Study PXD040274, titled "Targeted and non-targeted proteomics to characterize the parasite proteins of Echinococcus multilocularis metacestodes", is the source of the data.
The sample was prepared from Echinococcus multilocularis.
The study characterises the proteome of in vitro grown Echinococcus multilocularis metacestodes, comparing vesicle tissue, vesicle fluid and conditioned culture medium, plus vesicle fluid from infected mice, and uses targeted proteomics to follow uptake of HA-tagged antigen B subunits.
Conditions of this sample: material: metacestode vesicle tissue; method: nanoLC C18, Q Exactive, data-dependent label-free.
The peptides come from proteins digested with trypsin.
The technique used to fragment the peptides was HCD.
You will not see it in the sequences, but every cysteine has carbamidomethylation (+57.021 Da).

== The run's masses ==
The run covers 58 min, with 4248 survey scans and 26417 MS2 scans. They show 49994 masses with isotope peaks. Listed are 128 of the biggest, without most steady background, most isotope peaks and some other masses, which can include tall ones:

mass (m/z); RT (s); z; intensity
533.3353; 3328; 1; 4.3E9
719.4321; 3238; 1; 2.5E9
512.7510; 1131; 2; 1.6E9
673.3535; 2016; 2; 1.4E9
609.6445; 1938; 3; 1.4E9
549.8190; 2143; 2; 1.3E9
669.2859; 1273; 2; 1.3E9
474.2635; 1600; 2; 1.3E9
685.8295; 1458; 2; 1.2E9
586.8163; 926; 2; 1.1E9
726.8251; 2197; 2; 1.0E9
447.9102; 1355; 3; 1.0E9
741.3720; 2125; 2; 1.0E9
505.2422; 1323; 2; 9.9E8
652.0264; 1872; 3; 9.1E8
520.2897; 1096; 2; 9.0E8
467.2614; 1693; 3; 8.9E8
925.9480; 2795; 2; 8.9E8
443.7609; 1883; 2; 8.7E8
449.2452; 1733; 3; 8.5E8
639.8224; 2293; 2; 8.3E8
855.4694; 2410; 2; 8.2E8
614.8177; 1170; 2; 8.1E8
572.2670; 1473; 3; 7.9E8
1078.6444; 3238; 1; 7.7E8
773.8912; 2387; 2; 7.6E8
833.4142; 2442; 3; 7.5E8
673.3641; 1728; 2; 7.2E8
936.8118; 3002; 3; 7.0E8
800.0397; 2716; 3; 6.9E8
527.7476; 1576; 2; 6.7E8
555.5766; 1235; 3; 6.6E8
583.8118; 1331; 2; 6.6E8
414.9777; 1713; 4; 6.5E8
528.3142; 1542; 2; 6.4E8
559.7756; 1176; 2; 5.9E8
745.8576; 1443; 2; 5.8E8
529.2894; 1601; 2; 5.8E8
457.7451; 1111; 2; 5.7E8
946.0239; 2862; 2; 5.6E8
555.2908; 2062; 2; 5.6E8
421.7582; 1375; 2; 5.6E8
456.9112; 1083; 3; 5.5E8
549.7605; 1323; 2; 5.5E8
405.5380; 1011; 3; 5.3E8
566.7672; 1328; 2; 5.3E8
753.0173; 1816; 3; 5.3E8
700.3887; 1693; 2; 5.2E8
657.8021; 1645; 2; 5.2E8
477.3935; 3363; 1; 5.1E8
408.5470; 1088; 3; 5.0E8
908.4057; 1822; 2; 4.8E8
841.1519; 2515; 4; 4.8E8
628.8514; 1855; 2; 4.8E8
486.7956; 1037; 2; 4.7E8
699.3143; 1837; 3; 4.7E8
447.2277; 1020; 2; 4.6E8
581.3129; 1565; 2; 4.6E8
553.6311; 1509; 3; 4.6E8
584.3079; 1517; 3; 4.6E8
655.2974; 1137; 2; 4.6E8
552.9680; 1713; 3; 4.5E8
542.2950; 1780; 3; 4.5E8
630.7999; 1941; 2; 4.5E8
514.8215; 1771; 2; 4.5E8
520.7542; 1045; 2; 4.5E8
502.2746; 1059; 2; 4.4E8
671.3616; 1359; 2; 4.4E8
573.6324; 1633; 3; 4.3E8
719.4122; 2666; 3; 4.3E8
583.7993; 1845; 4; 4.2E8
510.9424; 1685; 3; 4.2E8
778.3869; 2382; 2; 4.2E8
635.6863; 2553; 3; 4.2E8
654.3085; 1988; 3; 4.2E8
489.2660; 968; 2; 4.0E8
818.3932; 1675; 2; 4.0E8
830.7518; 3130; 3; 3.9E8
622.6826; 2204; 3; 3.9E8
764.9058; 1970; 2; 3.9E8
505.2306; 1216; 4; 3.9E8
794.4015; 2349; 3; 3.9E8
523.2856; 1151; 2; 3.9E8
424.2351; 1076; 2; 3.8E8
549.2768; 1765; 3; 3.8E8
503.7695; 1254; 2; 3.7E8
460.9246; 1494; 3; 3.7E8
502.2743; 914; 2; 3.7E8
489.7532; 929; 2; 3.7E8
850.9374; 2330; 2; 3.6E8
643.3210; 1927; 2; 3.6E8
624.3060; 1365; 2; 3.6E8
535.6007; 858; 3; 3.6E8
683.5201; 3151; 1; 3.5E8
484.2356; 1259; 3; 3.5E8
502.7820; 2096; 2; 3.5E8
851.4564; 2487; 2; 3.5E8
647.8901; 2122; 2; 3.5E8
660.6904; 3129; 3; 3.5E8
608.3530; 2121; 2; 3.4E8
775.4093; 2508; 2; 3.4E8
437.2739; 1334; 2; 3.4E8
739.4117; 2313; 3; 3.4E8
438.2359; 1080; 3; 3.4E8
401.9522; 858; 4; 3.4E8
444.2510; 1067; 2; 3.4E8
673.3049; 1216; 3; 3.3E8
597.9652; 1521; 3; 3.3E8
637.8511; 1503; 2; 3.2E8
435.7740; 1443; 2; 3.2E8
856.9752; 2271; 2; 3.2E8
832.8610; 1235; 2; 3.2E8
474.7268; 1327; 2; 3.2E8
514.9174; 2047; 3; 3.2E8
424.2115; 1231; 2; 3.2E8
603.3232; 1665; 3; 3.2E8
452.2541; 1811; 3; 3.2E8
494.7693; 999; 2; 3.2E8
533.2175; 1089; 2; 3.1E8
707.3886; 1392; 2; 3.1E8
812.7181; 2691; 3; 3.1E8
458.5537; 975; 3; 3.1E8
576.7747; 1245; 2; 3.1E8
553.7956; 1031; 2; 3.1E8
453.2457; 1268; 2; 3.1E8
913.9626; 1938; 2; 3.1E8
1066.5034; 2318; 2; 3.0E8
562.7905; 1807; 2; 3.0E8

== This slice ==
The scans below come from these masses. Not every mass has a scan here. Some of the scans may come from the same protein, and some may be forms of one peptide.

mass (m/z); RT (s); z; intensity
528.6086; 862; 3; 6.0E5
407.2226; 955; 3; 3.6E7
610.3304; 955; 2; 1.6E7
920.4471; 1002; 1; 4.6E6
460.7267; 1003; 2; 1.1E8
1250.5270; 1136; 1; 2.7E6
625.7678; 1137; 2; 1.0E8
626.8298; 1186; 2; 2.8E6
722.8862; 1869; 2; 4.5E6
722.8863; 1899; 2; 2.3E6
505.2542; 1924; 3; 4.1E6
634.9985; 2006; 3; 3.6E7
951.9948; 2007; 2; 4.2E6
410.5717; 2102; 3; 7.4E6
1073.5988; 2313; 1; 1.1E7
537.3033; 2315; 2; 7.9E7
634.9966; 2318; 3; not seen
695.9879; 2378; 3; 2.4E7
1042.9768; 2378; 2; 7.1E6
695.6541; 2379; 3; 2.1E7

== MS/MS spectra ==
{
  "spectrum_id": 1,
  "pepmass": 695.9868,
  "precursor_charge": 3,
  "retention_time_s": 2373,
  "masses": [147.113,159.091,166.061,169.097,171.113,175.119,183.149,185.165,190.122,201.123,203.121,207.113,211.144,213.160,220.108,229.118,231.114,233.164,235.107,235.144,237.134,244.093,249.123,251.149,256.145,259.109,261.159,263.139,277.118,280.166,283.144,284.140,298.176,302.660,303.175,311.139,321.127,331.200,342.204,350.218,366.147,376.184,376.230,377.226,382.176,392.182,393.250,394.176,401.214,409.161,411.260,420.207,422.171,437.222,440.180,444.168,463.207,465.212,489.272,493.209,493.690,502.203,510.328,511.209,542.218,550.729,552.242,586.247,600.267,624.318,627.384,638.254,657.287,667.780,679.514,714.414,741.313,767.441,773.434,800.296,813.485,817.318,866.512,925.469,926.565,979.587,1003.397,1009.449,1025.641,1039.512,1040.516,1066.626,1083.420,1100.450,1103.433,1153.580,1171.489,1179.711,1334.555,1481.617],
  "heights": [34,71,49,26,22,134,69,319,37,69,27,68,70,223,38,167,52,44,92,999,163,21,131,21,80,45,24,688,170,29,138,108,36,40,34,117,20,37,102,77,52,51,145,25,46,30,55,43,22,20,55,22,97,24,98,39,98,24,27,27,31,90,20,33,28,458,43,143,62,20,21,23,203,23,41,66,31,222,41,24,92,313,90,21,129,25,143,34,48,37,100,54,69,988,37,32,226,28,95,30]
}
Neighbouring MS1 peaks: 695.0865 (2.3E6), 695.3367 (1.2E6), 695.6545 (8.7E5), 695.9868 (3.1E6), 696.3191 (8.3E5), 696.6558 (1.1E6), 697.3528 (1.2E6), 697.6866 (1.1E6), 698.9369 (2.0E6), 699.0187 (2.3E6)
Fragment assignments:
| m/z | ion |
|---|---|
| 175.119 | y1 +R |
| 303.175 | y2 +Q |
| 463.207 | y3 +C |
| 600.267 | y4 +H |
| 657.287 | y5 +G |
| 817.318 | y6 +C |
| 409.161 | y6++ |
| 1003.397 | y7 +W |
| 502.203 | y7++ |
| 1100.450 | y8 +P |
| 550.729 | y8++ |
| 1171.489 | y9 +A |
| 586.247 | y9++ |
| 1334.555 | y10 +Y |
| 667.780 | y10++ |
| 1481.617 | y11 +F |
| 741.313 | y11++ |
| 263.139 | b2 +YV |
| 800.296 | y6-NH3 |
| 493.690 | y7-NH3++ |
| 1083.420 | y8-NH3 |
| 542.218 | y8-NH3++ |
| 235.144 | a2 |
| 169.097 | int(AP) |
| 185.165 | int(VL-CO) |
| 201.123 | int(VE-CO) |
| 207.113 | int(YA-CO) |
| 213.160 | int(VL) |
| 229.118 | int(VE) |
| 235.107 | int(YA) |
| 249.123 | int(EF-CO) |
| 256.145 | int(PW-CO) |
| 259.109 | int(EF-H2O) |
| 277.118 | int(EF) |
| 283.144 | int(FY-CO) |
| 284.140 | int(PW) |
| 311.139 | int(FY) |
| 342.204 | int(LVE) |
| 376.184 | int(VEF) |
| 382.176 | int(FYA) |
| 422.171 | int(EFY-H2O) |
| 440.180 | int(EFY) |
| 444.168 | int(PWC) |
| 489.272 | int(LVEF) |
| 638.254 | int(PWCGH) |
| 159.091 | immonium W |
Top hit: YVLVEFYAPWCGHCQR as its M+1 isotope 99%
Protein: Protein disulfide-isomerase (EmuJ_000094600, A0A087VY02)

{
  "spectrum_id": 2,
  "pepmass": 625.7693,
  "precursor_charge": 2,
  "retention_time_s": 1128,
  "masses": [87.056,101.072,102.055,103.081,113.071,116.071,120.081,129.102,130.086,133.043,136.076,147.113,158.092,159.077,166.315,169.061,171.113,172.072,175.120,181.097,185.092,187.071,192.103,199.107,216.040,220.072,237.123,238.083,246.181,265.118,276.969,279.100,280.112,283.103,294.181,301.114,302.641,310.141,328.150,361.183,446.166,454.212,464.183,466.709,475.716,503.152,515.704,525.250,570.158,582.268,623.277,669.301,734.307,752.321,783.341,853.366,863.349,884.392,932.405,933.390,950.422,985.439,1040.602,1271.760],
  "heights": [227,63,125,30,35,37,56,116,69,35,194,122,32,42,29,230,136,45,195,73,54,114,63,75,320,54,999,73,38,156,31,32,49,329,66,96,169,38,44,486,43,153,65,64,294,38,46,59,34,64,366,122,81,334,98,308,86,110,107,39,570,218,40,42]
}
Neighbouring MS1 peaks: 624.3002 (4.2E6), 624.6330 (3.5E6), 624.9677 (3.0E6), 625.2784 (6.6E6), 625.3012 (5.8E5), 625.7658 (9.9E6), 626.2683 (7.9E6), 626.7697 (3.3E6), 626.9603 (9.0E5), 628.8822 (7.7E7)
Fragment assignments:
| m/z | ion |
|---|---|
| 175.120 | y1 +R |
| 361.183 | y3 +GE |
| 623.277 | y5 +FD |
| 752.321 | y6 +E |
| 853.366 | y7 +T |
| 950.422 | y8 +P |
| 475.716 | y8++ |
| 187.071 | b2 +EG |
| 301.114 | b3 +N |
| 158.092 | y1-NH3 |
| 734.307 | y6-H2O |
| 932.405 | y8-H2O |
| 933.390 | y8-NH3 |
| 466.709 | y8-H2O++ |
| 169.061 | b2-H2O |
| 283.103 | b3-H2O |
| 102.055 | a1 |
| 159.077 | a2 |
| 171.113 | int(PT-CO) |
| 172.072 | int(GN) |
| 181.097 | int(PT-H2O) |
| 199.107 | int(PT) |
| 310.141 | int(PTE-H2O) |
| 328.150 | int(PTE) |
| 87.056 | immonium N |
| 120.081 | immonium F |
Top hit: EGNPTEFDGER 99%
Protein: Protein disulfide-isomerase (EmuJ_000094600, A0A087VY02)
Apparently also in the isolation window: TYTTNSGACFK, charge 2, m/z 625.28; its peaks: y1 147.113, b2 265.118, y2 294.181, y3 454.212, y4 525.250, y5 582.268, y6 669.301, y7 783.341, y8 884.392, y9 985.439

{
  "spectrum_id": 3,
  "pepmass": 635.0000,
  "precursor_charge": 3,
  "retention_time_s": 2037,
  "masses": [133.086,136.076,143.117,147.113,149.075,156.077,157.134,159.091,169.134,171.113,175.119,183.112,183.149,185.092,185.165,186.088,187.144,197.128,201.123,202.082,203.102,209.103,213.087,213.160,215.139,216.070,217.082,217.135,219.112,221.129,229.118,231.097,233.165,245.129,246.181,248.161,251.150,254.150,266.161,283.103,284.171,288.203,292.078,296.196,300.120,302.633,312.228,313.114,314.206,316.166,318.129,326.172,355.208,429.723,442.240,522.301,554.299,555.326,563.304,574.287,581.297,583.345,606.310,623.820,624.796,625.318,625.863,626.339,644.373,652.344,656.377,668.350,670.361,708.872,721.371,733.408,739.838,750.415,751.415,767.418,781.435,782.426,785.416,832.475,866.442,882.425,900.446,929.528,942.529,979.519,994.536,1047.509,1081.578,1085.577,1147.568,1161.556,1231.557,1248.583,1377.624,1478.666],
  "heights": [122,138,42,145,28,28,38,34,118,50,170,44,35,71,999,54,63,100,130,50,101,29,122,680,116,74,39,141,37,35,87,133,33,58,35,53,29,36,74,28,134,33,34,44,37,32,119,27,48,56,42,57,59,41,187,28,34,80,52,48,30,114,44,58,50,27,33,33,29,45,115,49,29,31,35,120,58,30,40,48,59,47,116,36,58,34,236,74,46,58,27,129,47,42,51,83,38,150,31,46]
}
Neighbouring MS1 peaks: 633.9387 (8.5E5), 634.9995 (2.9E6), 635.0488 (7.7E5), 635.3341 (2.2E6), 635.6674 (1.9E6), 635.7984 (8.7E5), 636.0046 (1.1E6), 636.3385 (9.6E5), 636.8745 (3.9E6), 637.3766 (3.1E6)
Fragment assignments:
| m/z | ion |
|---|---|
| 147.113 | y1 +K |
| 284.171 | y2 +H |
| 355.208 | y3 +A |
| 442.240 | y4 +S |
| 555.326 | y5 +I |
| 656.377 | y6 +T |
| 785.416 | y7 +E |
| 900.446 | y8 +D |
| 1047.509 | y9 +F |
| 1161.556 | y10 +N |
| 1248.583 | y11 +S |
| 624.796 | y11++ |
| 1377.624 | y12 +E |
| 1478.666 | y13 +T |
| 739.838 | y13++ |
| 213.160 | b2 +VI |
| 312.228 | b3 +V |
| 266.161 | y2-H2O |
| 882.425 | y8-H2O |
| 1231.557 | y11-NH3 |
| 185.165 | a2 |
| 183.112 | int(IS-H2O) |
| 187.144 | int(LT-CO) |
| 197.128 | int(LT-H2O) |
| 201.123 | int(IS) |
| 202.082 | int(SN) |
| 203.102 | int(TE-CO) |
| 209.103 | int(AH) |
| 213.087 | int(TE-H2O) |
| 215.139 | int(LT) |
| 217.082 | int(ES) |
| 231.097 | int(TE) |
| 296.196 | int(VLT-H2O) |
| 300.120 | int(TES-H2O) |
| 314.206 | int(VLT) |
| 318.129 | int(TES) |
Top hit: VIVLTESNFDETISAHK 99%
Protein: Protein disulfide-isomerase (EmuJ_000094600, A0A087VY02)

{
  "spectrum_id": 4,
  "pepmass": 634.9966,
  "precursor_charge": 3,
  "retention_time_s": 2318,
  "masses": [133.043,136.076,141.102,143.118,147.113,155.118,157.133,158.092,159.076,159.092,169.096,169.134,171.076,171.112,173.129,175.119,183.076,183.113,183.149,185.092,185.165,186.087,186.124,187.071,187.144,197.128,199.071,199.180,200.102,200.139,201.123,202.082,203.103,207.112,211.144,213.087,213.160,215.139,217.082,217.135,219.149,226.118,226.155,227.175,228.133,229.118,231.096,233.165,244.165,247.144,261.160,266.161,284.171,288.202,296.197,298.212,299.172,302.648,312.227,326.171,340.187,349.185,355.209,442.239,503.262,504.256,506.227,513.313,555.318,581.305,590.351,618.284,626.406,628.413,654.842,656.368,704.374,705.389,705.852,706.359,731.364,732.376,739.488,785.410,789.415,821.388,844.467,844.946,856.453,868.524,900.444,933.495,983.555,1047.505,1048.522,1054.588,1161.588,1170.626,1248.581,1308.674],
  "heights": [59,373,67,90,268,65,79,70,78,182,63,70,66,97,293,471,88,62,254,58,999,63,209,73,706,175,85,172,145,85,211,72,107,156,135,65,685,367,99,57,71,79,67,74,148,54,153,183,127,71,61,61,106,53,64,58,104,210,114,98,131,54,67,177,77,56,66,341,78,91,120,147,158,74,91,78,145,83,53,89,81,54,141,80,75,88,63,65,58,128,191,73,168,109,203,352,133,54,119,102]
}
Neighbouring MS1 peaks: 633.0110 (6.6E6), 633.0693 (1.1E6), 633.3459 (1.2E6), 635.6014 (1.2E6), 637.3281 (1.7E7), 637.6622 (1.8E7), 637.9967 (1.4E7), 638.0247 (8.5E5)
Same precursor as scan 3, but 5 min later. Shared peaks include scan 3's y3, y4, y5, y6, y7, y8, y9 and y11.
Fragment assignments:
| m/z | ion |
|---|---|
| 147.113 | y1 +K |
| 284.171 | y2 +H |
| 355.209 | y3 +A |
| 442.239 | y4 +S |
| 555.318 | y5 +I |
| 656.368 | y6 +T |
| 785.410 | y7 +E |
| 900.444 | y8 +D |
| 1047.505 | y9 +F |
| 1248.581 | y11 +SN |
| 213.160 | b2 +VI |
| 312.227 | b3 +V |
| 266.161 | y2-H2O |
| 185.165 | a2 |
Top hit: VIVLTESNFDETISAHK 99%
Protein: Protein disulfide-isomerase (EmuJ_000094600, A0A087VY02)

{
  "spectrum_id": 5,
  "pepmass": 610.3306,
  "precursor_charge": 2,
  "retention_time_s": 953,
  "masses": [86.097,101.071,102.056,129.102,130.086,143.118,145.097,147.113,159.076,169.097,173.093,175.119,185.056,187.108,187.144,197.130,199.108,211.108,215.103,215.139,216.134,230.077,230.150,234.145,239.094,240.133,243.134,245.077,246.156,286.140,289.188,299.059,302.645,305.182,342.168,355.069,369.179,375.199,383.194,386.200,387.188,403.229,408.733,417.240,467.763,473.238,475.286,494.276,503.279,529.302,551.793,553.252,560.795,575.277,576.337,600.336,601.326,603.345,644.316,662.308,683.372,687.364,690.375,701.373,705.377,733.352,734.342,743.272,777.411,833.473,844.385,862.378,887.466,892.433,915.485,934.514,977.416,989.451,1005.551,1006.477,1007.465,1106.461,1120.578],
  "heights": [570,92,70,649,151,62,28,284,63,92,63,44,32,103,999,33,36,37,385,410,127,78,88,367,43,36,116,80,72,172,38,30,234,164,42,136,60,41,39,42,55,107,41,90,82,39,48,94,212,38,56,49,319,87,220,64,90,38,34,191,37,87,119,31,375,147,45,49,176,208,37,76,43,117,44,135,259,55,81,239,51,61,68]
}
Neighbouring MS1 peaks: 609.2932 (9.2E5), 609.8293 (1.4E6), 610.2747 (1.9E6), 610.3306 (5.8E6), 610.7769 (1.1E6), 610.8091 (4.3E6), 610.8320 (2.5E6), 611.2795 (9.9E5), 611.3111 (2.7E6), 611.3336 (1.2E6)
Fragment assignments:
| m/z | ion |
|---|---|
| 147.113 | y1 +K |
| 234.145 | y2 +S |
| 305.182 | y3 +A |
| 475.286 | y5 +GL |
| 576.337 | y6 +T |
| 705.377 | y7 +E |
| 833.473 | y8 +K |
| 417.240 | y8++ |
| 934.514 | y9 +T |
| 467.763 | y9++ |
| 1005.551 | y10 +A |
| 503.279 | y10++ |
| 1120.578 | y11 +D |
| 560.795 | y11++ |
| 215.103 | b2 +VD |
| 286.140 | b3 +A |
| 387.188 | b4 +T |
| 644.316 | b6 +KE |
| 915.485 | b9 +TGL |
| 129.102 | y1-H2O |
| 130.086 | y1-NH3 |
| 216.134 | y2-H2O |
| 687.364 | y7-H2O |
| 408.733 | y8-NH3++ |
| 494.276 | y10-H2O++ |
| 551.793 | y11-H2O++ |
| 369.179 | b4-H2O |
| 187.108 | a2 |
| 601.326 | prec-H2O++ |
| 145.097 | int(AT-CO) |
| 159.076 | int(TG) |
| 173.093 | int(AT) |
| 230.150 | int(TK) |
| 86.097 | immonium L/I |
| 102.056 | immonium E |
Top hit: VDATKETGLASK 99%
Protein: Protein disulfide-isomerase (EmuJ_000094600, A0A087VY02)
Apparently also in the isolation window: TLNDSSTVNAAK, charge 2, m/z 610.81; its peaks: b2 215.139, y3 289.188, y4 403.229, y6 603.345, y7 690.375, y8 777.411, y9 892.433, y10 1006.477

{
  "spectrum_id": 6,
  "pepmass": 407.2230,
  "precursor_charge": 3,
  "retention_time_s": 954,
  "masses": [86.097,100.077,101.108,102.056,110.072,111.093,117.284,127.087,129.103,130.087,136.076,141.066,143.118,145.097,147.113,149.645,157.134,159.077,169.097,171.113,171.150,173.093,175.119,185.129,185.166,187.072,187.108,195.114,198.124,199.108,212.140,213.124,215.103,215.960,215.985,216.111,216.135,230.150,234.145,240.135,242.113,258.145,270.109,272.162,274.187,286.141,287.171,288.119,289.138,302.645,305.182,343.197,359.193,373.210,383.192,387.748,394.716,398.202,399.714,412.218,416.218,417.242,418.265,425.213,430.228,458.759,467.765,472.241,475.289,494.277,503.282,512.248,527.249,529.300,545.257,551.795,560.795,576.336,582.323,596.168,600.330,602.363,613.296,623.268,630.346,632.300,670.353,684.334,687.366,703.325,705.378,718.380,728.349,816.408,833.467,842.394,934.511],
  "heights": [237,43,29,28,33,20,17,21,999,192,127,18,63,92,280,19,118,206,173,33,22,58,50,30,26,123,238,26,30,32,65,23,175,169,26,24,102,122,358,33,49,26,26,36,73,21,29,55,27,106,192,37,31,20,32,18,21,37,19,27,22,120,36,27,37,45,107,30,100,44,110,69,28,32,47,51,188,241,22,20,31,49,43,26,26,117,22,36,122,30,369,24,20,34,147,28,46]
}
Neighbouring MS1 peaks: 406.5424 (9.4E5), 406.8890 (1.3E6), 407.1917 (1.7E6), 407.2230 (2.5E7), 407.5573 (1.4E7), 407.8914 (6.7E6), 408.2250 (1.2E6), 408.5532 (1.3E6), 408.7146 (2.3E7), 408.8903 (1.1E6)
The same neutral mass as scan 5, in a different charge state and at about the same time. Recurring here: that scan's y6, y7, y8, y8++, y9, y9++, y10++ and y11++.
Fragment assignments:
| m/z | ion |
|---|---|
| 147.113 | y1 +K |
| 234.145 | y2 +S |
| 305.182 | y3 +A |
| 418.265 | y4 +L |
| 475.289 | y5 +G |
| 576.336 | y6 +T |
| 705.378 | y7 +E |
| 833.467 | y8 +K |
| 417.242 | y8++ |
| 934.511 | y9 +T |
| 467.765 | y9++ |
| 503.282 | y10++ +A |
| 560.795 | y11++ +D |
| 215.103 | b2 +VD |
| 286.141 | b3 +A |
| 258.145 | b5++ +TK |
| 129.103 | y1-H2O |
| 130.087 | y1-NH3 |
| 216.135 | y2-H2O |
| 287.171 | y3-H2O |
| 687.366 | y7-H2O |
| 458.759 | y9-H2O++ |
| 494.277 | y10-H2O++ |
| 551.795 | y11-H2O++ |
| 728.349 | b7-NH3 |
| 187.108 | a2 |
| 141.066 | int(TG-H2O) |
| 143.118 | int(GL-CO) |
| 145.097 | int(AT-CO) |
| 157.134 | int(LA-CO) |
| 159.077 | int(TG) |
| 171.113 | int(GL) |
| 173.093 | int(AT) |
| 185.129 | int(LA) |
| 187.072 | int(DA) |
| 212.140 | int(TK-H2O) |
| 230.150 | int(TK) |
| 270.109 | int(DAT-H2O) |
| 272.162 | int(TGL) |
| 288.119 | int(DAT) |
| 343.197 | int(TGLA) |
| 359.193 | int(TKE) |
| 430.228 | int(ATKE) |
| 86.097 | immonium L/I |
| 101.108 | immonium K |
| 102.056 | immonium E |
Top hit: VDATKETGLASK 99%
Protein: Protein disulfide-isomerase (EmuJ_000094600, A0A087VY02)

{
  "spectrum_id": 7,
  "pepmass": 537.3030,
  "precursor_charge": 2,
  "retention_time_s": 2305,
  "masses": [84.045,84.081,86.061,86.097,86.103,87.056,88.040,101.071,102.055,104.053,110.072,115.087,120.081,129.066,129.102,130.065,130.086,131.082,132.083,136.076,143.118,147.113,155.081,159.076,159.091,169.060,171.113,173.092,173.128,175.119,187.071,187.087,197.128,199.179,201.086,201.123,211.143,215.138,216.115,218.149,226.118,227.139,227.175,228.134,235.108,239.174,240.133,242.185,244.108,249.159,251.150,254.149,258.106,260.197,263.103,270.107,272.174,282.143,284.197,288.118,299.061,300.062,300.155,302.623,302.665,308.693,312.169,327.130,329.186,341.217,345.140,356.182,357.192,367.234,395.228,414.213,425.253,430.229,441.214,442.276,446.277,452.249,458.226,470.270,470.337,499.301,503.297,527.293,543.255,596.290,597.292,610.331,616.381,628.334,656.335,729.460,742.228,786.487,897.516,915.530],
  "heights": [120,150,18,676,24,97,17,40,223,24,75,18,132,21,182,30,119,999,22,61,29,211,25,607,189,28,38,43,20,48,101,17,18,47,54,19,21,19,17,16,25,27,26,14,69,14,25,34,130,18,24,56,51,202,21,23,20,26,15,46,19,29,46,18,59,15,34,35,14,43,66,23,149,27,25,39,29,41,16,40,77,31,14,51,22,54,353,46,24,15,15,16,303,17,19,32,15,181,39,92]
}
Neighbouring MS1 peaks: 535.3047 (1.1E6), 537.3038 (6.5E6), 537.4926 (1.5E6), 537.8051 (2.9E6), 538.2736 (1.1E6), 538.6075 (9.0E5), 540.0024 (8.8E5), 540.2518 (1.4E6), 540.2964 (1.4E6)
Fragment assignments:
| m/z | ion |
|---|---|
| 147.113 | y1 +K |
| 260.197 | y2 +L |
| 446.277 | y3 +W |
| 503.297 | y4 +G |
| 616.381 | y5 +I |
| 308.693 | y5++ |
| 729.460 | y6 +I |
| 786.487 | y7 +G |
| 915.530 | y8 +E |
| 159.076 | b2 +SA |
| 288.118 | b3 +E |
| 345.140 | b4 +G |
| 458.226 | b5 +I |
| 628.334 | b7 +IG |
| 129.102 | y1-H2O |
| 130.086 | y1-NH3 |
| 242.185 | y2-H2O |
| 897.516 | y8-H2O |
| 270.107 | b3-H2O |
| 327.130 | b4-H2O |
| 131.082 | a2 |
| 430.229 | a5 |
| 143.118 | int(GI-CO) |
| 169.060 | int(EG-H2O) |
| 171.113 | int(GI) |
| 173.092 | int(AE-CO) |
| 187.071 | int(EG) |
| 199.179 | int(II-CO) |
| 201.086 | int(AE) |
| 216.115 | int(GW-CO) |
| 227.175 | int(II) |
| 244.108 | int(GW) |
| 258.106 | int(AEG) |
| 282.143 | int(EGI-H2O) |
| 284.197 | int(GII) |
| 300.155 | int(EGI) |
| 341.217 | int(GIIG) |
| 357.192 | int(IGW) |
| 84.045 | immonium E-H2O |
| 84.081 | immonium K-NH3 |
| 86.097 | immonium L/I |
| 102.055 | immonium E |
| 159.091 | immonium W |
Top hit: SAEGIIGWLK 99%
Protein: Protein disulfide-isomerase (EmuJ_000094600, A0A087VY02)

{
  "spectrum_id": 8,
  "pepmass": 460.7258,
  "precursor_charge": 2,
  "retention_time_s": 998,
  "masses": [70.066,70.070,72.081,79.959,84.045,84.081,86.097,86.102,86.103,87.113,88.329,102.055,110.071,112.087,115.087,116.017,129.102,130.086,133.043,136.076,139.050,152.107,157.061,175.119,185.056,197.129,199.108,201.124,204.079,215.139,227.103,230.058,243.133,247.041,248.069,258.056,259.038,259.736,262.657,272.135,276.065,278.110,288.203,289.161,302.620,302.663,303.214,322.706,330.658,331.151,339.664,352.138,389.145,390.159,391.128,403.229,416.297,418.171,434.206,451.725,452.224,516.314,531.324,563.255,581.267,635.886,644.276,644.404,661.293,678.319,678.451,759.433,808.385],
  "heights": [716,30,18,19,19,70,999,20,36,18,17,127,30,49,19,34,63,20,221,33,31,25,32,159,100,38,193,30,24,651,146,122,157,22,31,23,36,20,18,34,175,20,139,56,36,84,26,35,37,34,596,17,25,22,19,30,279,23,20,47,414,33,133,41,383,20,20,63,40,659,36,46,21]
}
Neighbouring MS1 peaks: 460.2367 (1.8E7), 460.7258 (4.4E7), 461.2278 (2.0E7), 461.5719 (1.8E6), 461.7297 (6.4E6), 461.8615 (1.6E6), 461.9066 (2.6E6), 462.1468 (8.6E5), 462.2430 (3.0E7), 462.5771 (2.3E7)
Fragment assignments:
| m/z | ion |
|---|---|
| 175.119 | y1 +R |
| 289.161 | y2 +N |
| 452.224 | y3 +Y |
| 581.267 | y4 +E |
| 678.319 | y5 +P |
| 339.664 | y5++ |
| 243.133 | b2 +LE |
| 272.135 | y2-NH3 |
| 563.255 | y4-H2O |
| 661.293 | y5-NH3 |
| 330.658 | y5-H2O++ |
| 331.151 | y5-NH3++ |
| 215.139 | a2 |
| 451.725 | prec-H2O++ |
| 199.108 | int(EP-CO) |
| 227.103 | int(EP) |
| 70.066 | immonium P |
| 84.045 | immonium E-H2O |
| 86.097 | immonium L/I |
| 102.055 | immonium E |
| 112.087 | immonium R-NH3 |
| 136.076 | immonium Y |
Top hit: LEPEYNR 99%
Protein: Protein disulfide-isomerase (EmuJ_000094600, A0A087VY02)

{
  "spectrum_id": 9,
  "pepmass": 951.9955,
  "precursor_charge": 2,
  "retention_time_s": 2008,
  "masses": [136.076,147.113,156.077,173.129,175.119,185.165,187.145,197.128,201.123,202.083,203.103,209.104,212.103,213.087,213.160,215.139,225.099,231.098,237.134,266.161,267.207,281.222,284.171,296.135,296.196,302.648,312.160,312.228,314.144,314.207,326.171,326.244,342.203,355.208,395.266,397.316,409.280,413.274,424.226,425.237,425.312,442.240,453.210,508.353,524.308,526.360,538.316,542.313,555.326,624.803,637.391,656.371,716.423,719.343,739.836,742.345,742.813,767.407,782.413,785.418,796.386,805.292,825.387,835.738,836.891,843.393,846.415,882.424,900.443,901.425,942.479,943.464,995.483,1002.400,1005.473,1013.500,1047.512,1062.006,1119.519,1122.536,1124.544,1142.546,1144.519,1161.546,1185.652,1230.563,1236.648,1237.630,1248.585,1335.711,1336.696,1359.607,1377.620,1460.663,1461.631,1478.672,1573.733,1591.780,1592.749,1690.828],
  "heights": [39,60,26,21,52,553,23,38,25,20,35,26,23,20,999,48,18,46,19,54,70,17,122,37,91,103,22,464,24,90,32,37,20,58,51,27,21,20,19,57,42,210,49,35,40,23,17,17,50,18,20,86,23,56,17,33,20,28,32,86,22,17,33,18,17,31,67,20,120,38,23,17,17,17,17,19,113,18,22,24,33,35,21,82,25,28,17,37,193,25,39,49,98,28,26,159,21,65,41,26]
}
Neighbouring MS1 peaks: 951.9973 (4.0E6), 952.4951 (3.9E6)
Same neutral mass as scan 3, in a different charge state and at about the same time. Shared peaks include scan 3's y8, y9, y10, y11, y11++, y12, y13 and y13++.
Fragment assignments:
| m/z | ion |
|---|---|
| 147.113 | y1 +K |
| 284.171 | y2 +H |
| 355.208 | y3 +A |
| 442.240 | y4 +S |
| 555.326 | y5 +I |
| 656.371 | y6 +T |
| 785.418 | y7 +E |
| 900.443 | y8 +D |
| 1047.512 | y9 +F |
| 1161.546 | y10 +N |
| 1248.585 | y11 +S |
| 624.803 | y11++ |
| 1377.620 | y12 +E |
| 1478.672 | y13 +T |
| 739.836 | y13++ |
| 1591.780 | y14 +L |
| 796.386 | y14++ |
| 1690.828 | y15 +V |
| 213.160 | b2 +VI |
| 312.228 | b3 +V |
| 425.312 | b4 +L |
| 526.360 | b5 +T |
| 266.161 | y2-H2O |
| 424.226 | y4-H2O |
| 767.407 | y7-H2O |
| 882.424 | y8-H2O |
| 1144.519 | y10-NH3 |
| 1230.563 | y11-H2O |
| 1359.607 | y12-H2O |
| 1460.663 | y13-H2O |
| 1461.631 | y13-NH3 |
| 1573.733 | y14-H2O |
| 508.353 | b5-H2O |
| 637.391 | b6-H2O |
| 185.165 | a2 |
| 397.316 | a4 |
| 173.129 | int(IS-CO) |
| 187.145 | int(LT-CO) |
| 197.128 | int(LT-H2O) |
| 201.123 | int(IS) |
| 202.083 | int(SN) |
| 203.103 | int(TE-CO) |
| 209.104 | int(AH) |
| 213.087 | int(TE-H2O) |
| 215.139 | int(LT) |
| 231.098 | int(TE) |
| 296.135 | int(SAH) |
| 296.196 | int(VLT-H2O) |
| 314.207 | int(VLT) |
| 326.244 | int(IVL) |
Top hit: VIVLTESNFDETISAHK 99%
Protein: Protein disulfide-isomerase (EmuJ_000094600, A0A087VY02)

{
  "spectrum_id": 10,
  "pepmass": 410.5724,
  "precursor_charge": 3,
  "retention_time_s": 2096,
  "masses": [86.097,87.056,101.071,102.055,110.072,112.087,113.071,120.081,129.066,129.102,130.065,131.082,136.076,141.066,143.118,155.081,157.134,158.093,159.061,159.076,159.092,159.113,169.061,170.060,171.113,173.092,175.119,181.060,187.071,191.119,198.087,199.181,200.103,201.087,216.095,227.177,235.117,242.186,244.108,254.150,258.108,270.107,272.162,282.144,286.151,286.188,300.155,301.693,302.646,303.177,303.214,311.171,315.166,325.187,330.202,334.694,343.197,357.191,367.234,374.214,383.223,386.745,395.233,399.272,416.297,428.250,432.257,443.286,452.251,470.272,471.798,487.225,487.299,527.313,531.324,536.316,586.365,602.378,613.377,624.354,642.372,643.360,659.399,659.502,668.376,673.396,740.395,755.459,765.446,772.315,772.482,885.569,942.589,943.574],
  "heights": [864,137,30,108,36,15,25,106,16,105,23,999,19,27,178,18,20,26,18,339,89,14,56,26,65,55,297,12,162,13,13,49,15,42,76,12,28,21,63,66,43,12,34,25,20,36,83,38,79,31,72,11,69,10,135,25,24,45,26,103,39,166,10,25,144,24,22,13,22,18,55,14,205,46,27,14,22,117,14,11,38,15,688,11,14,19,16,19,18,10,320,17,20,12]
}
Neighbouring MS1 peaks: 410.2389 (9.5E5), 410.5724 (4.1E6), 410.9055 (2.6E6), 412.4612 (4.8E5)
Relative to scan 7, the neutral mass is about 156.10 Da heavier. Recurring here: scan 7's b2. Shifted by that mass: scan 7's y1 to 303.214 (y2 here), y2 to 416.297 (y3 here), y3 to 602.378 (y4 here), y4 to 659.399 (y5 here), y5 to 772.482 (y6 here).
Fragment assignments:
| m/z | ion |
|---|---|
| 175.119 | y1 +R |
| 303.214 | y2 +K |
| 416.297 | y3 +L |
| 602.378 | y4 +W |
| 301.693 | y4++ |
| 659.399 | y5 +G |
| 330.202 | y5++ |
| 772.482 | y6 +I |
| 386.745 | y6++ |
| 885.569 | y7 +I |
| 443.286 | y7++ |
| 942.589 | y8 +G |
| 471.798 | y8++ |
| 536.316 | y9++ +E |
| 159.076 | b2 +SA |
| 158.093 | y1-NH3 |
| 286.188 | y2-NH3 |
| 399.272 | y3-NH3 |
| 642.372 | y5-NH3 |
| 755.459 | y6-NH3 |
| 527.313 | y9-H2O++ |
| 141.066 | b2-H2O |
| 270.107 | b3-H2O |
| 131.082 | a2 |
| 143.118 | int(GI-CO) |
| 169.061 | int(EG-H2O) |
| 171.113 | int(GI) |
| 173.092 | int(AE-CO) |
| 187.071 | int(EG) |
| 199.181 | int(II-CO) |
| 201.087 | int(AE) |
| 227.177 | int(II) |
| 242.186 | int(LK) |
| 244.108 | int(GW) |
| 258.108 | int(AEG) |
| 282.144 | int(EGI-H2O) |
| 300.155 | int(EGI) |
| 357.191 | int(IGW) |
| 86.097 | immonium L/I |
| 102.055 | immonium E |
| 112.087 | immonium R-NH3 |
| 159.092 | immonium W |
Top hit: SAEGIIGWLKR 99%
Protein: Protein disulfide-isomerase (EmuJ_000094600, A0A087VY02)

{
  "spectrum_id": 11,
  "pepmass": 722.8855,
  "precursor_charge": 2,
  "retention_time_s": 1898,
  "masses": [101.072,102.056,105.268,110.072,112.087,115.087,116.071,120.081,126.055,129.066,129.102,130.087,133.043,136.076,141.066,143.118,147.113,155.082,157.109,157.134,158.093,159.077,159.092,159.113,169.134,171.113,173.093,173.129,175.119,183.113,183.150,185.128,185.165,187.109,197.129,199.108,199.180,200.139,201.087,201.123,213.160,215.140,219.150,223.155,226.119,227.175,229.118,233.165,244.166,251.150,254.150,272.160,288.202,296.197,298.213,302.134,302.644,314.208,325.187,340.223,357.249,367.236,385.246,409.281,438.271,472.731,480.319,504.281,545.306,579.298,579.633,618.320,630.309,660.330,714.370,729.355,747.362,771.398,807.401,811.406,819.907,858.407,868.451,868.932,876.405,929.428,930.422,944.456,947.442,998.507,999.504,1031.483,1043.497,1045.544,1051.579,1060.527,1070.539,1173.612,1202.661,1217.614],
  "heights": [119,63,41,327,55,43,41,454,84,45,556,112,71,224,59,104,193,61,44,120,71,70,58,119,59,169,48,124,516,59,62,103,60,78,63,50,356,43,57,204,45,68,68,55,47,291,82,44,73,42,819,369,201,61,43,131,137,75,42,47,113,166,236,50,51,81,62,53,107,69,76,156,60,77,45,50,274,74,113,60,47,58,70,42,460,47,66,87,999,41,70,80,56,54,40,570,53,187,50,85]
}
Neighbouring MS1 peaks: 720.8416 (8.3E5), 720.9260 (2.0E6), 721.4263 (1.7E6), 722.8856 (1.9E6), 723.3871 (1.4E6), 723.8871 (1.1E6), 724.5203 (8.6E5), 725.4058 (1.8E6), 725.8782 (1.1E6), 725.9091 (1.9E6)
Fragment assignments:
| m/z | ion |
|---|---|
| 175.119 | y1 +R |
| 288.202 | y2 +I |
| 504.281 | y4 +SE |
| 618.320 | y5 +N |
| 747.362 | y6 +E |
| 876.405 | y7 +E |
| 947.442 | y8 +A |
| 1060.527 | y9 +L |
| 1173.612 | y10 +L |
| 159.077 | b2 +AS |
| 272.160 | b3 +I |
| 385.246 | b4 +L |
| 157.109 | y1-H2O |
| 158.093 | y1-NH3 |
| 729.355 | y6-H2O |
| 929.428 | y8-H2O |
| 930.422 | y8-NH3 |
| 1043.497 | y9-NH3 |
| 141.066 | b2-H2O |
| 254.150 | b3-H2O |
| 367.236 | b4-H2O |
| 480.319 | b5-H2O |
| 244.166 | a3 |
| 357.249 | a4 |
| 714.370 | prec-NH3++ |
| 157.134 | int(LA-CO) |
| 173.093 | int(AE-CO) |
| 173.129 | int(SI-CO) |
| 183.113 | int(SI-H2O) |
| 185.128 | int(LA) |
| 199.180 | int(IL-CO) |
| 201.087 | int(AE) |
| 201.123 | int(SI) |
| 227.175 | int(IL) |
| 296.197 | int(SIL-H2O) |
| 298.213 | int(LLA) |
| 314.208 | int(SIL) |
| 102.056 | immonium E |
| 112.087 | immonium R-NH3 |
Top hit: ASILLAEENSEIR 99%
Protein: Protein disulfide-isomerase (EmuJ_000094600, A0A087VY02)
Apparently also in the isolation window: SVDLSHFDAAIDR, charge 2, m/z 723.35; its peaks: b2 187.109, b3 302.134, y5 545.306, y6 660.330, y7 807.401, y8 944.456, y9 1031.483

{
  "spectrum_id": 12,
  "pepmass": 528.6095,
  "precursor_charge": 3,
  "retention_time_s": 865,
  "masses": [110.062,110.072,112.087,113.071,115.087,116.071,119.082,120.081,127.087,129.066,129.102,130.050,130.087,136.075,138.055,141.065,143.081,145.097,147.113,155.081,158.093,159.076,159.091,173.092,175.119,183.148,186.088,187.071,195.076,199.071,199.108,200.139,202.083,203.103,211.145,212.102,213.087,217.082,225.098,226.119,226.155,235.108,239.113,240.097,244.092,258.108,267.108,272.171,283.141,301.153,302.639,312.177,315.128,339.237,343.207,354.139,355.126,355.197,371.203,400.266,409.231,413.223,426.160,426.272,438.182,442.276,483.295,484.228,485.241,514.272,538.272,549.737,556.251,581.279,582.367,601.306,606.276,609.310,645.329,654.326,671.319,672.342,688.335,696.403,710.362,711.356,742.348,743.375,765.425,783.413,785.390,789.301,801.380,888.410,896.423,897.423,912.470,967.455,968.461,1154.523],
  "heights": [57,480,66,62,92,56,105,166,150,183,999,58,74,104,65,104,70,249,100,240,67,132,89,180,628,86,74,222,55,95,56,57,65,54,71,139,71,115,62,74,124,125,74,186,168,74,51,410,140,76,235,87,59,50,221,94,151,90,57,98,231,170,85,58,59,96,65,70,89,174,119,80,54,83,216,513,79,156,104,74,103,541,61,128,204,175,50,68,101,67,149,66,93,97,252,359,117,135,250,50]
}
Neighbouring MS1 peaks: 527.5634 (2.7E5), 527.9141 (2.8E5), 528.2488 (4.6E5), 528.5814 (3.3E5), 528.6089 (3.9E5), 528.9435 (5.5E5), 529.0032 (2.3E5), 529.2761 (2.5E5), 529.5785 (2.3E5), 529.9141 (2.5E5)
Fragment assignments:
| m/z | ion |
|---|---|
| 175.119 | y1 +R |
| 312.177 | y2 +H |
| 413.223 | y3 +T |
| 514.272 | y4 +T |
| 601.306 | y5 +S |
| 301.153 | y5++ |
| 672.342 | y6 +A |
| 801.380 | y7 +E |
| 888.410 | y8 +S |
| 226.155 | b2 +KP |
| 339.237 | b3 +L |
| 426.272 | b4 +S |
| 483.295 | b5 +G |
| 582.367 | b6 +V |
| 696.403 | b7 +N |
| 912.470 | b9 +SE |
| 158.093 | y1-NH3 |
| 654.326 | y6-H2O |
| 671.319 | y13-NH3++ |
| 765.425 | b8-H2O |
| 355.197 | int(PLSG) |
| 110.072 | immonium H |
| 112.087 | immonium R-NH3 |
Top hit: KPLSGVNSEASTTHR 99%
Protein: USP6 N terminal protein (EmuJ_000165500, A0A087W003)
Apparently also in the isolation window: ATQGANAAGETAEHPR, charge 3, m/z 527.59; its peaks: b2 173.092, y2 272.171, y3 409.231, y4 538.272, y5 609.310, y6 710.362, b9 742.348, y8 896.423, y9 967.455

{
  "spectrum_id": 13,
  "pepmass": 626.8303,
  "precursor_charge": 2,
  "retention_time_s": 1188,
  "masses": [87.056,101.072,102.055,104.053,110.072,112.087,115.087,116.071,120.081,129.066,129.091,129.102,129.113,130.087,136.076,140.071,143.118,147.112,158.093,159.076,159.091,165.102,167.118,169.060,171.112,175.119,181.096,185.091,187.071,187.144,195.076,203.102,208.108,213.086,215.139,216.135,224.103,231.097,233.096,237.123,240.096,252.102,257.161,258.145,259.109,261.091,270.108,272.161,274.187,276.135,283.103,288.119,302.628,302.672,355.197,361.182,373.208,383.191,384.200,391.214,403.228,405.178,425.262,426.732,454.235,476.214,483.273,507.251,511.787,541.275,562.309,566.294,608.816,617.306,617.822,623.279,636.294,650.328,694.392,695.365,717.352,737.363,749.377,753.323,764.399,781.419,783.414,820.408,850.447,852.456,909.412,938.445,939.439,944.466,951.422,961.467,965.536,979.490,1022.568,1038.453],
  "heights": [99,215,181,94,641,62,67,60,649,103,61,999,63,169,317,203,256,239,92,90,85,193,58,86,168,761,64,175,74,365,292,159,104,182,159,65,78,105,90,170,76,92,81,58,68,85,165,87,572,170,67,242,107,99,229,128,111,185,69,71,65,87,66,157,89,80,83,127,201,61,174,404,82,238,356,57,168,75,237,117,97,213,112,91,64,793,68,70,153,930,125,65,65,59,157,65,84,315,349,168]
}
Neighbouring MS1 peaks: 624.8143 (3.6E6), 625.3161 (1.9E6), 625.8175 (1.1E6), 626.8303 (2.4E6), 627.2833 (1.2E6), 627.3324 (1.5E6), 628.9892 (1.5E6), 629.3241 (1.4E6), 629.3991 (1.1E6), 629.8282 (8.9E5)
Fragment assignments:
| m/z | ion |
|---|---|
| 175.119 | y1 +R |
| 274.187 | y2 +V |
| 403.228 | y3 +E |
| 566.294 | y4 +Y |
| 694.392 | y5 +K |
| 781.419 | y6 +S |
| 391.214 | y6++ |
| 852.456 | y7 +A |
| 426.732 | y7++ |
| 965.536 | y8 +L |
| 483.273 | y8++ |
| 1022.568 | y9 +G |
| 511.787 | y9++ |
| 562.309 | y10++ +T |
| 231.097 | b2 +ET |
| 288.119 | b3 +G |
| 158.093 | y1-NH3 |
| 257.161 | y2-NH3 |
| 764.399 | y6-NH3 |
| 213.086 | b2-H2O |
| 270.108 | b3-H2O |
| 383.191 | b4-H2O |
| 961.467 | b9-H2O |
| 102.055 | a1 |
| 203.102 | a2 |
| 617.822 | prec-H2O++ |
| 143.118 | int(GL-CO) |
| 159.076 | int(TG) |
| 171.112 | int(GL) |
| 216.135 | int(SK) |
| 272.161 | int(TGL) |
| 112.087 | immonium R-NH3 |
| 129.113 | immonium R |
| 136.076 | immonium Y |
Top hit: ETGLASKYEVR 99%
Protein: Protein disulfide-isomerase (EmuJ_000094600, A0A087VY02)

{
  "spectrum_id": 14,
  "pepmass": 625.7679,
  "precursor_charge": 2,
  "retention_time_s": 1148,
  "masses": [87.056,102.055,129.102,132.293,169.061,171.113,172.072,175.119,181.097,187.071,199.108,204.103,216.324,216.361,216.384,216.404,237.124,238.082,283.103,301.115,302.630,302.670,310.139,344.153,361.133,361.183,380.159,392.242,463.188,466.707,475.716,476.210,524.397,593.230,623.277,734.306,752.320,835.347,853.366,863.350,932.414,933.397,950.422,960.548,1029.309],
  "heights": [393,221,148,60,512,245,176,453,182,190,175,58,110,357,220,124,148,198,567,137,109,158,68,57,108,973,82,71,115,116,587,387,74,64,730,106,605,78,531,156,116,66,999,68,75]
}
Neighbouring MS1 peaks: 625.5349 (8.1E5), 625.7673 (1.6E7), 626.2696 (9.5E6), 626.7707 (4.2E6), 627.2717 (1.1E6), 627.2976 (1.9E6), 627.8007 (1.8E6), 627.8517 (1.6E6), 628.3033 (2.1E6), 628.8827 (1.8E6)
The same precursor as scan 2 and at about the same time. The peaks in common include that scan's b3, y1, y3, y5, y6, y7, y8 and y8++.
Fragment assignments:
| m/z | ion |
|---|---|
| 175.119 | y1 +R |
| 361.183 | y3 +GE |
| 476.210 | y4 +D |
| 623.277 | y5 +F |
| 752.320 | y6 +E |
| 853.366 | y7 +T |
| 950.422 | y8 +P |
| 475.716 | y8++ |
| 187.071 | b2 +EG |
| 301.115 | b3 +N |
| 344.153 | y3-NH3 |
| 734.306 | y6-H2O |
| 932.414 | y8-H2O |
| 933.397 | y8-NH3 |
| 466.707 | y8-H2O++ |
| 169.061 | b2-H2O |
| 283.103 | b3-H2O |
| 380.159 | b4-H2O |
| 102.055 | a1 |
| 171.113 | int(PT-CO) |
| 172.072 | int(GN) |
| 181.097 | int(PT-H2O) |
| 199.108 | int(PT) |
| 87.056 | immonium N |
Top hit: EGNPTEFDGER 99%
Protein: Protein disulfide-isomerase (EmuJ_000094600, A0A087VY02)

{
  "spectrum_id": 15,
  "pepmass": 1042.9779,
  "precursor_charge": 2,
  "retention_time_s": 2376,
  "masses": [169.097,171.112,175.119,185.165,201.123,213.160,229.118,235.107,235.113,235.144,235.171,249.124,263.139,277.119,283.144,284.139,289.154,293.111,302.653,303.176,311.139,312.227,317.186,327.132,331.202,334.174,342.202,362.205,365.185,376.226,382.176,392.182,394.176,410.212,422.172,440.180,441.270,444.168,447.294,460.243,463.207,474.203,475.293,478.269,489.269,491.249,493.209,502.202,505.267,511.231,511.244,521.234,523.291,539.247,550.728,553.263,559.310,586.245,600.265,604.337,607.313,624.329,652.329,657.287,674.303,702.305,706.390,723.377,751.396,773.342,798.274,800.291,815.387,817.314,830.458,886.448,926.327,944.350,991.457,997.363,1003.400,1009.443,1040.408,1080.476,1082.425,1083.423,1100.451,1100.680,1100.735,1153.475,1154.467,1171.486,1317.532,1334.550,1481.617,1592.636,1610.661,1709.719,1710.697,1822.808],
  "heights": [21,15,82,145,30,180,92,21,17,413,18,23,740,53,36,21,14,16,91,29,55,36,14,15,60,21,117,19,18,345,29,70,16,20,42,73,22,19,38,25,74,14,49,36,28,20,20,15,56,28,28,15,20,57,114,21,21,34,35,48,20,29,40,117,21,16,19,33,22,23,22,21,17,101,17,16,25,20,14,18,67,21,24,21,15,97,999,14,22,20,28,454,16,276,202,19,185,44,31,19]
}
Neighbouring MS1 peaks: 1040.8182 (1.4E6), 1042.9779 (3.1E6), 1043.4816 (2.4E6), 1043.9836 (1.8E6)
Fragment assignments:
| m/z | ion |
|---|---|
| 175.119 | y1 +R |
| 303.176 | y2 +Q |
| 463.207 | y3 +C |
| 600.265 | y4 +H |
| 657.287 | y5 +G |
| 817.314 | y6 +C |
| 1003.400 | y7 +W |
| 1100.451 | y8 +P |
| 550.728 | y8++ |
| 1171.486 | y9 +A |
| 586.245 | y9++ |
| 1334.550 | y10 +Y |
| 1481.617 | y11 +F |
| 1610.661 | y12 +E |
| 1709.719 | y13 +V |
| 1822.808 | y14 +L |
| 263.139 | b2 +YV |
| 376.226 | b3 +L |
| 475.293 | b4 +V |
| 604.337 | b5 +E |
| 751.396 | b6 +F |
| 800.291 | y6-NH3 |
| 1083.423 | y8-NH3 |
| 1154.467 | y9-NH3 |
| 1317.532 | y10-NH3 |
| 1592.636 | y12-H2O |
| 235.144 | a2 |
| 447.294 | a4 |
| 169.097 | int(AP) |
| 185.165 | int(VL-CO) |
| 201.123 | int(VE-CO) |
| 213.160 | int(VL) |
| 229.118 | int(VE) |
| 235.107 | int(YA) |
| 249.124 | int(EF-CO) |
| 277.119 | int(EF) |
| 283.144 | int(FY-CO) |
| 284.139 | int(PW) |
| 311.139 | int(FY) |
| 312.227 | int(VLV) |
| 342.202 | int(LVE) |
| 382.176 | int(FYA) |
| 422.172 | int(EFY-H2O) |
| 440.180 | int(EFY) |
| 441.270 | int(VLVE) |
| 444.168 | int(PWC) |
| 489.269 | int(LVEF) |
| 539.247 | int(VEFY) |
| 798.274 | int(PWCGHC) |
Top hit: YVLVEFYAPWCGHCQR 99%
Protein: Protein disulfide-isomerase (EmuJ_000094600, A0A087VY02)

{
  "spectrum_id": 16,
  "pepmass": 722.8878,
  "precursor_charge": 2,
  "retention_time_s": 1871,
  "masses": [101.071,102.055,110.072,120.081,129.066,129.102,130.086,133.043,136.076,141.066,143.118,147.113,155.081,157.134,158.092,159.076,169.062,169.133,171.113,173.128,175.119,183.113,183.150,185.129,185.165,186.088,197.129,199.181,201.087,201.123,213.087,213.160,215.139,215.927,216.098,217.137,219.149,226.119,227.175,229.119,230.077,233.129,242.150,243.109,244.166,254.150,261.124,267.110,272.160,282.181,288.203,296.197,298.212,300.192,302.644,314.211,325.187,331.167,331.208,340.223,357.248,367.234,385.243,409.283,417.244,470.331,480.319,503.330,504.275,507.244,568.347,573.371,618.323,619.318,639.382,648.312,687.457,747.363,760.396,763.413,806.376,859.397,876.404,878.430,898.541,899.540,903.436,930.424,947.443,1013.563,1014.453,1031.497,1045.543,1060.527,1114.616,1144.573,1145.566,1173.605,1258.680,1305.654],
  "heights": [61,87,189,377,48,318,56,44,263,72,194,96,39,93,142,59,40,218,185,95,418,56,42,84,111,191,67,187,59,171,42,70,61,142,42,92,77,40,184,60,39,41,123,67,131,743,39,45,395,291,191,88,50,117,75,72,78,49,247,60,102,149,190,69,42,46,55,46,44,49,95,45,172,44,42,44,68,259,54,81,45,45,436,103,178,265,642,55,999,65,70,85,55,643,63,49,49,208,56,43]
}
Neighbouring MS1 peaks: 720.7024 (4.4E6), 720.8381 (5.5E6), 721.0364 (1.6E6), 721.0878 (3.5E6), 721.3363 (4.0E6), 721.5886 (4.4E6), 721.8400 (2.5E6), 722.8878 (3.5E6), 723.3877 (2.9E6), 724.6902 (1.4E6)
The same precursor as scan 11 and at about the same time. Shared peaks include scan 11's y2, y4, y5, y6, y7, y8, y9 and y10.
Fragment assignments:
| m/z | ion |
|---|---|
| 175.119 | y1 +R |
| 288.203 | y2 +I |
| 417.244 | y3 +E |
| 504.275 | y4 +S |
| 618.323 | y5 +N |
| 747.363 | y6 +E |
| 876.404 | y7 +E |
| 947.443 | y8 +A |
| 1060.527 | y9 +L |
| 1173.605 | y10 +L |
| 159.076 | b2 +AS |
| 272.160 | b3 +I |
| 385.243 | b4 +L |
| 158.092 | y1-NH3 |
| 930.424 | y8-NH3 |
| 141.066 | b2-H2O |
| 254.150 | b3-H2O |
| 367.234 | b4-H2O |
| 480.319 | b5-H2O |
| 244.166 | a3 |
| 357.248 | a4 |
| 298.212 | int(LLA) |
| 102.055 | immonium E |
Top hit: ASILLAEENSEIR 99%
Protein: Protein disulfide-isomerase (EmuJ_000094600, A0A087VY02)

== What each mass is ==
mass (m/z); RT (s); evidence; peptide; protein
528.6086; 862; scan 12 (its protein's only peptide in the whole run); KPLSGVNSEASTTHR; USP6 N terminal protein (A0A087W003) (rests on one peptide)
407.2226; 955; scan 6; VDATKETGLASK; Protein disulfide-isomerase (A0A087VY02)
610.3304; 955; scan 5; VDATKETGLASK; Protein disulfide-isomerase (A0A087VY02)
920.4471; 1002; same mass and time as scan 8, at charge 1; LEPEYNR; Protein disulfide-isomerase (A0A087VY02)
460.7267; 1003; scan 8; LEPEYNR; Protein disulfide-isomerase (A0A087VY02)
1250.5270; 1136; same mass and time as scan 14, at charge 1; EGNPTEFDGER; Protein disulfide-isomerase (A0A087VY02)
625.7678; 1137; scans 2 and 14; EGNPTEFDGER; Protein disulfide-isomerase (A0A087VY02)
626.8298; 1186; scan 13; ETGLASKYEVR; Protein disulfide-isomerase (A0A087VY02)
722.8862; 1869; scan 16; ASILLAEENSEIR; Protein disulfide-isomerase (A0A087VY02)
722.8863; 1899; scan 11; ASILLAEENSEIR; Protein disulfide-isomerase (A0A087VY02)
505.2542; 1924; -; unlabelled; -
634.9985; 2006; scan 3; VIVLTESNFDETISAHK; Protein disulfide-isomerase (A0A087VY02)
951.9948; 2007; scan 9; VIVLTESNFDETISAHK; Protein disulfide-isomerase (A0A087VY02)
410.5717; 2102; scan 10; SAEGIIGWLKR; Protein disulfide-isomerase (A0A087VY02)
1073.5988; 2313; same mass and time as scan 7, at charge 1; SAEGIIGWLK; Protein disulfide-isomerase (A0A087VY02)
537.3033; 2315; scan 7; SAEGIIGWLK; Protein disulfide-isomerase (A0A087VY02)
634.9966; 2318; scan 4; VIVLTESNFDETISAHK; Protein disulfide-isomerase (A0A087VY02)
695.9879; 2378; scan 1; YVLVEFYAPWCGHCQR as its M+1 isotope; Protein disulfide-isomerase (A0A087VY02)
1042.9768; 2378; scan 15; YVLVEFYAPWCGHCQR; Protein disulfide-isomerase (A0A087VY02)
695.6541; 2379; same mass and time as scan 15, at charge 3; YVLVEFYAPWCGHCQR; Protein disulfide-isomerase (A0A087VY02)

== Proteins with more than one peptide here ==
- Scans 1, 2, 3, 4, 5, 6, 7, 8, 9, 10, 11, 13, 14, 15 and 16: 9 peptides of Protein disulfide-isomerase (EmuJ_000094600, A0A087VY02). These scans cover residues 25-77, 81-96 and 106-127 of its 530 residues.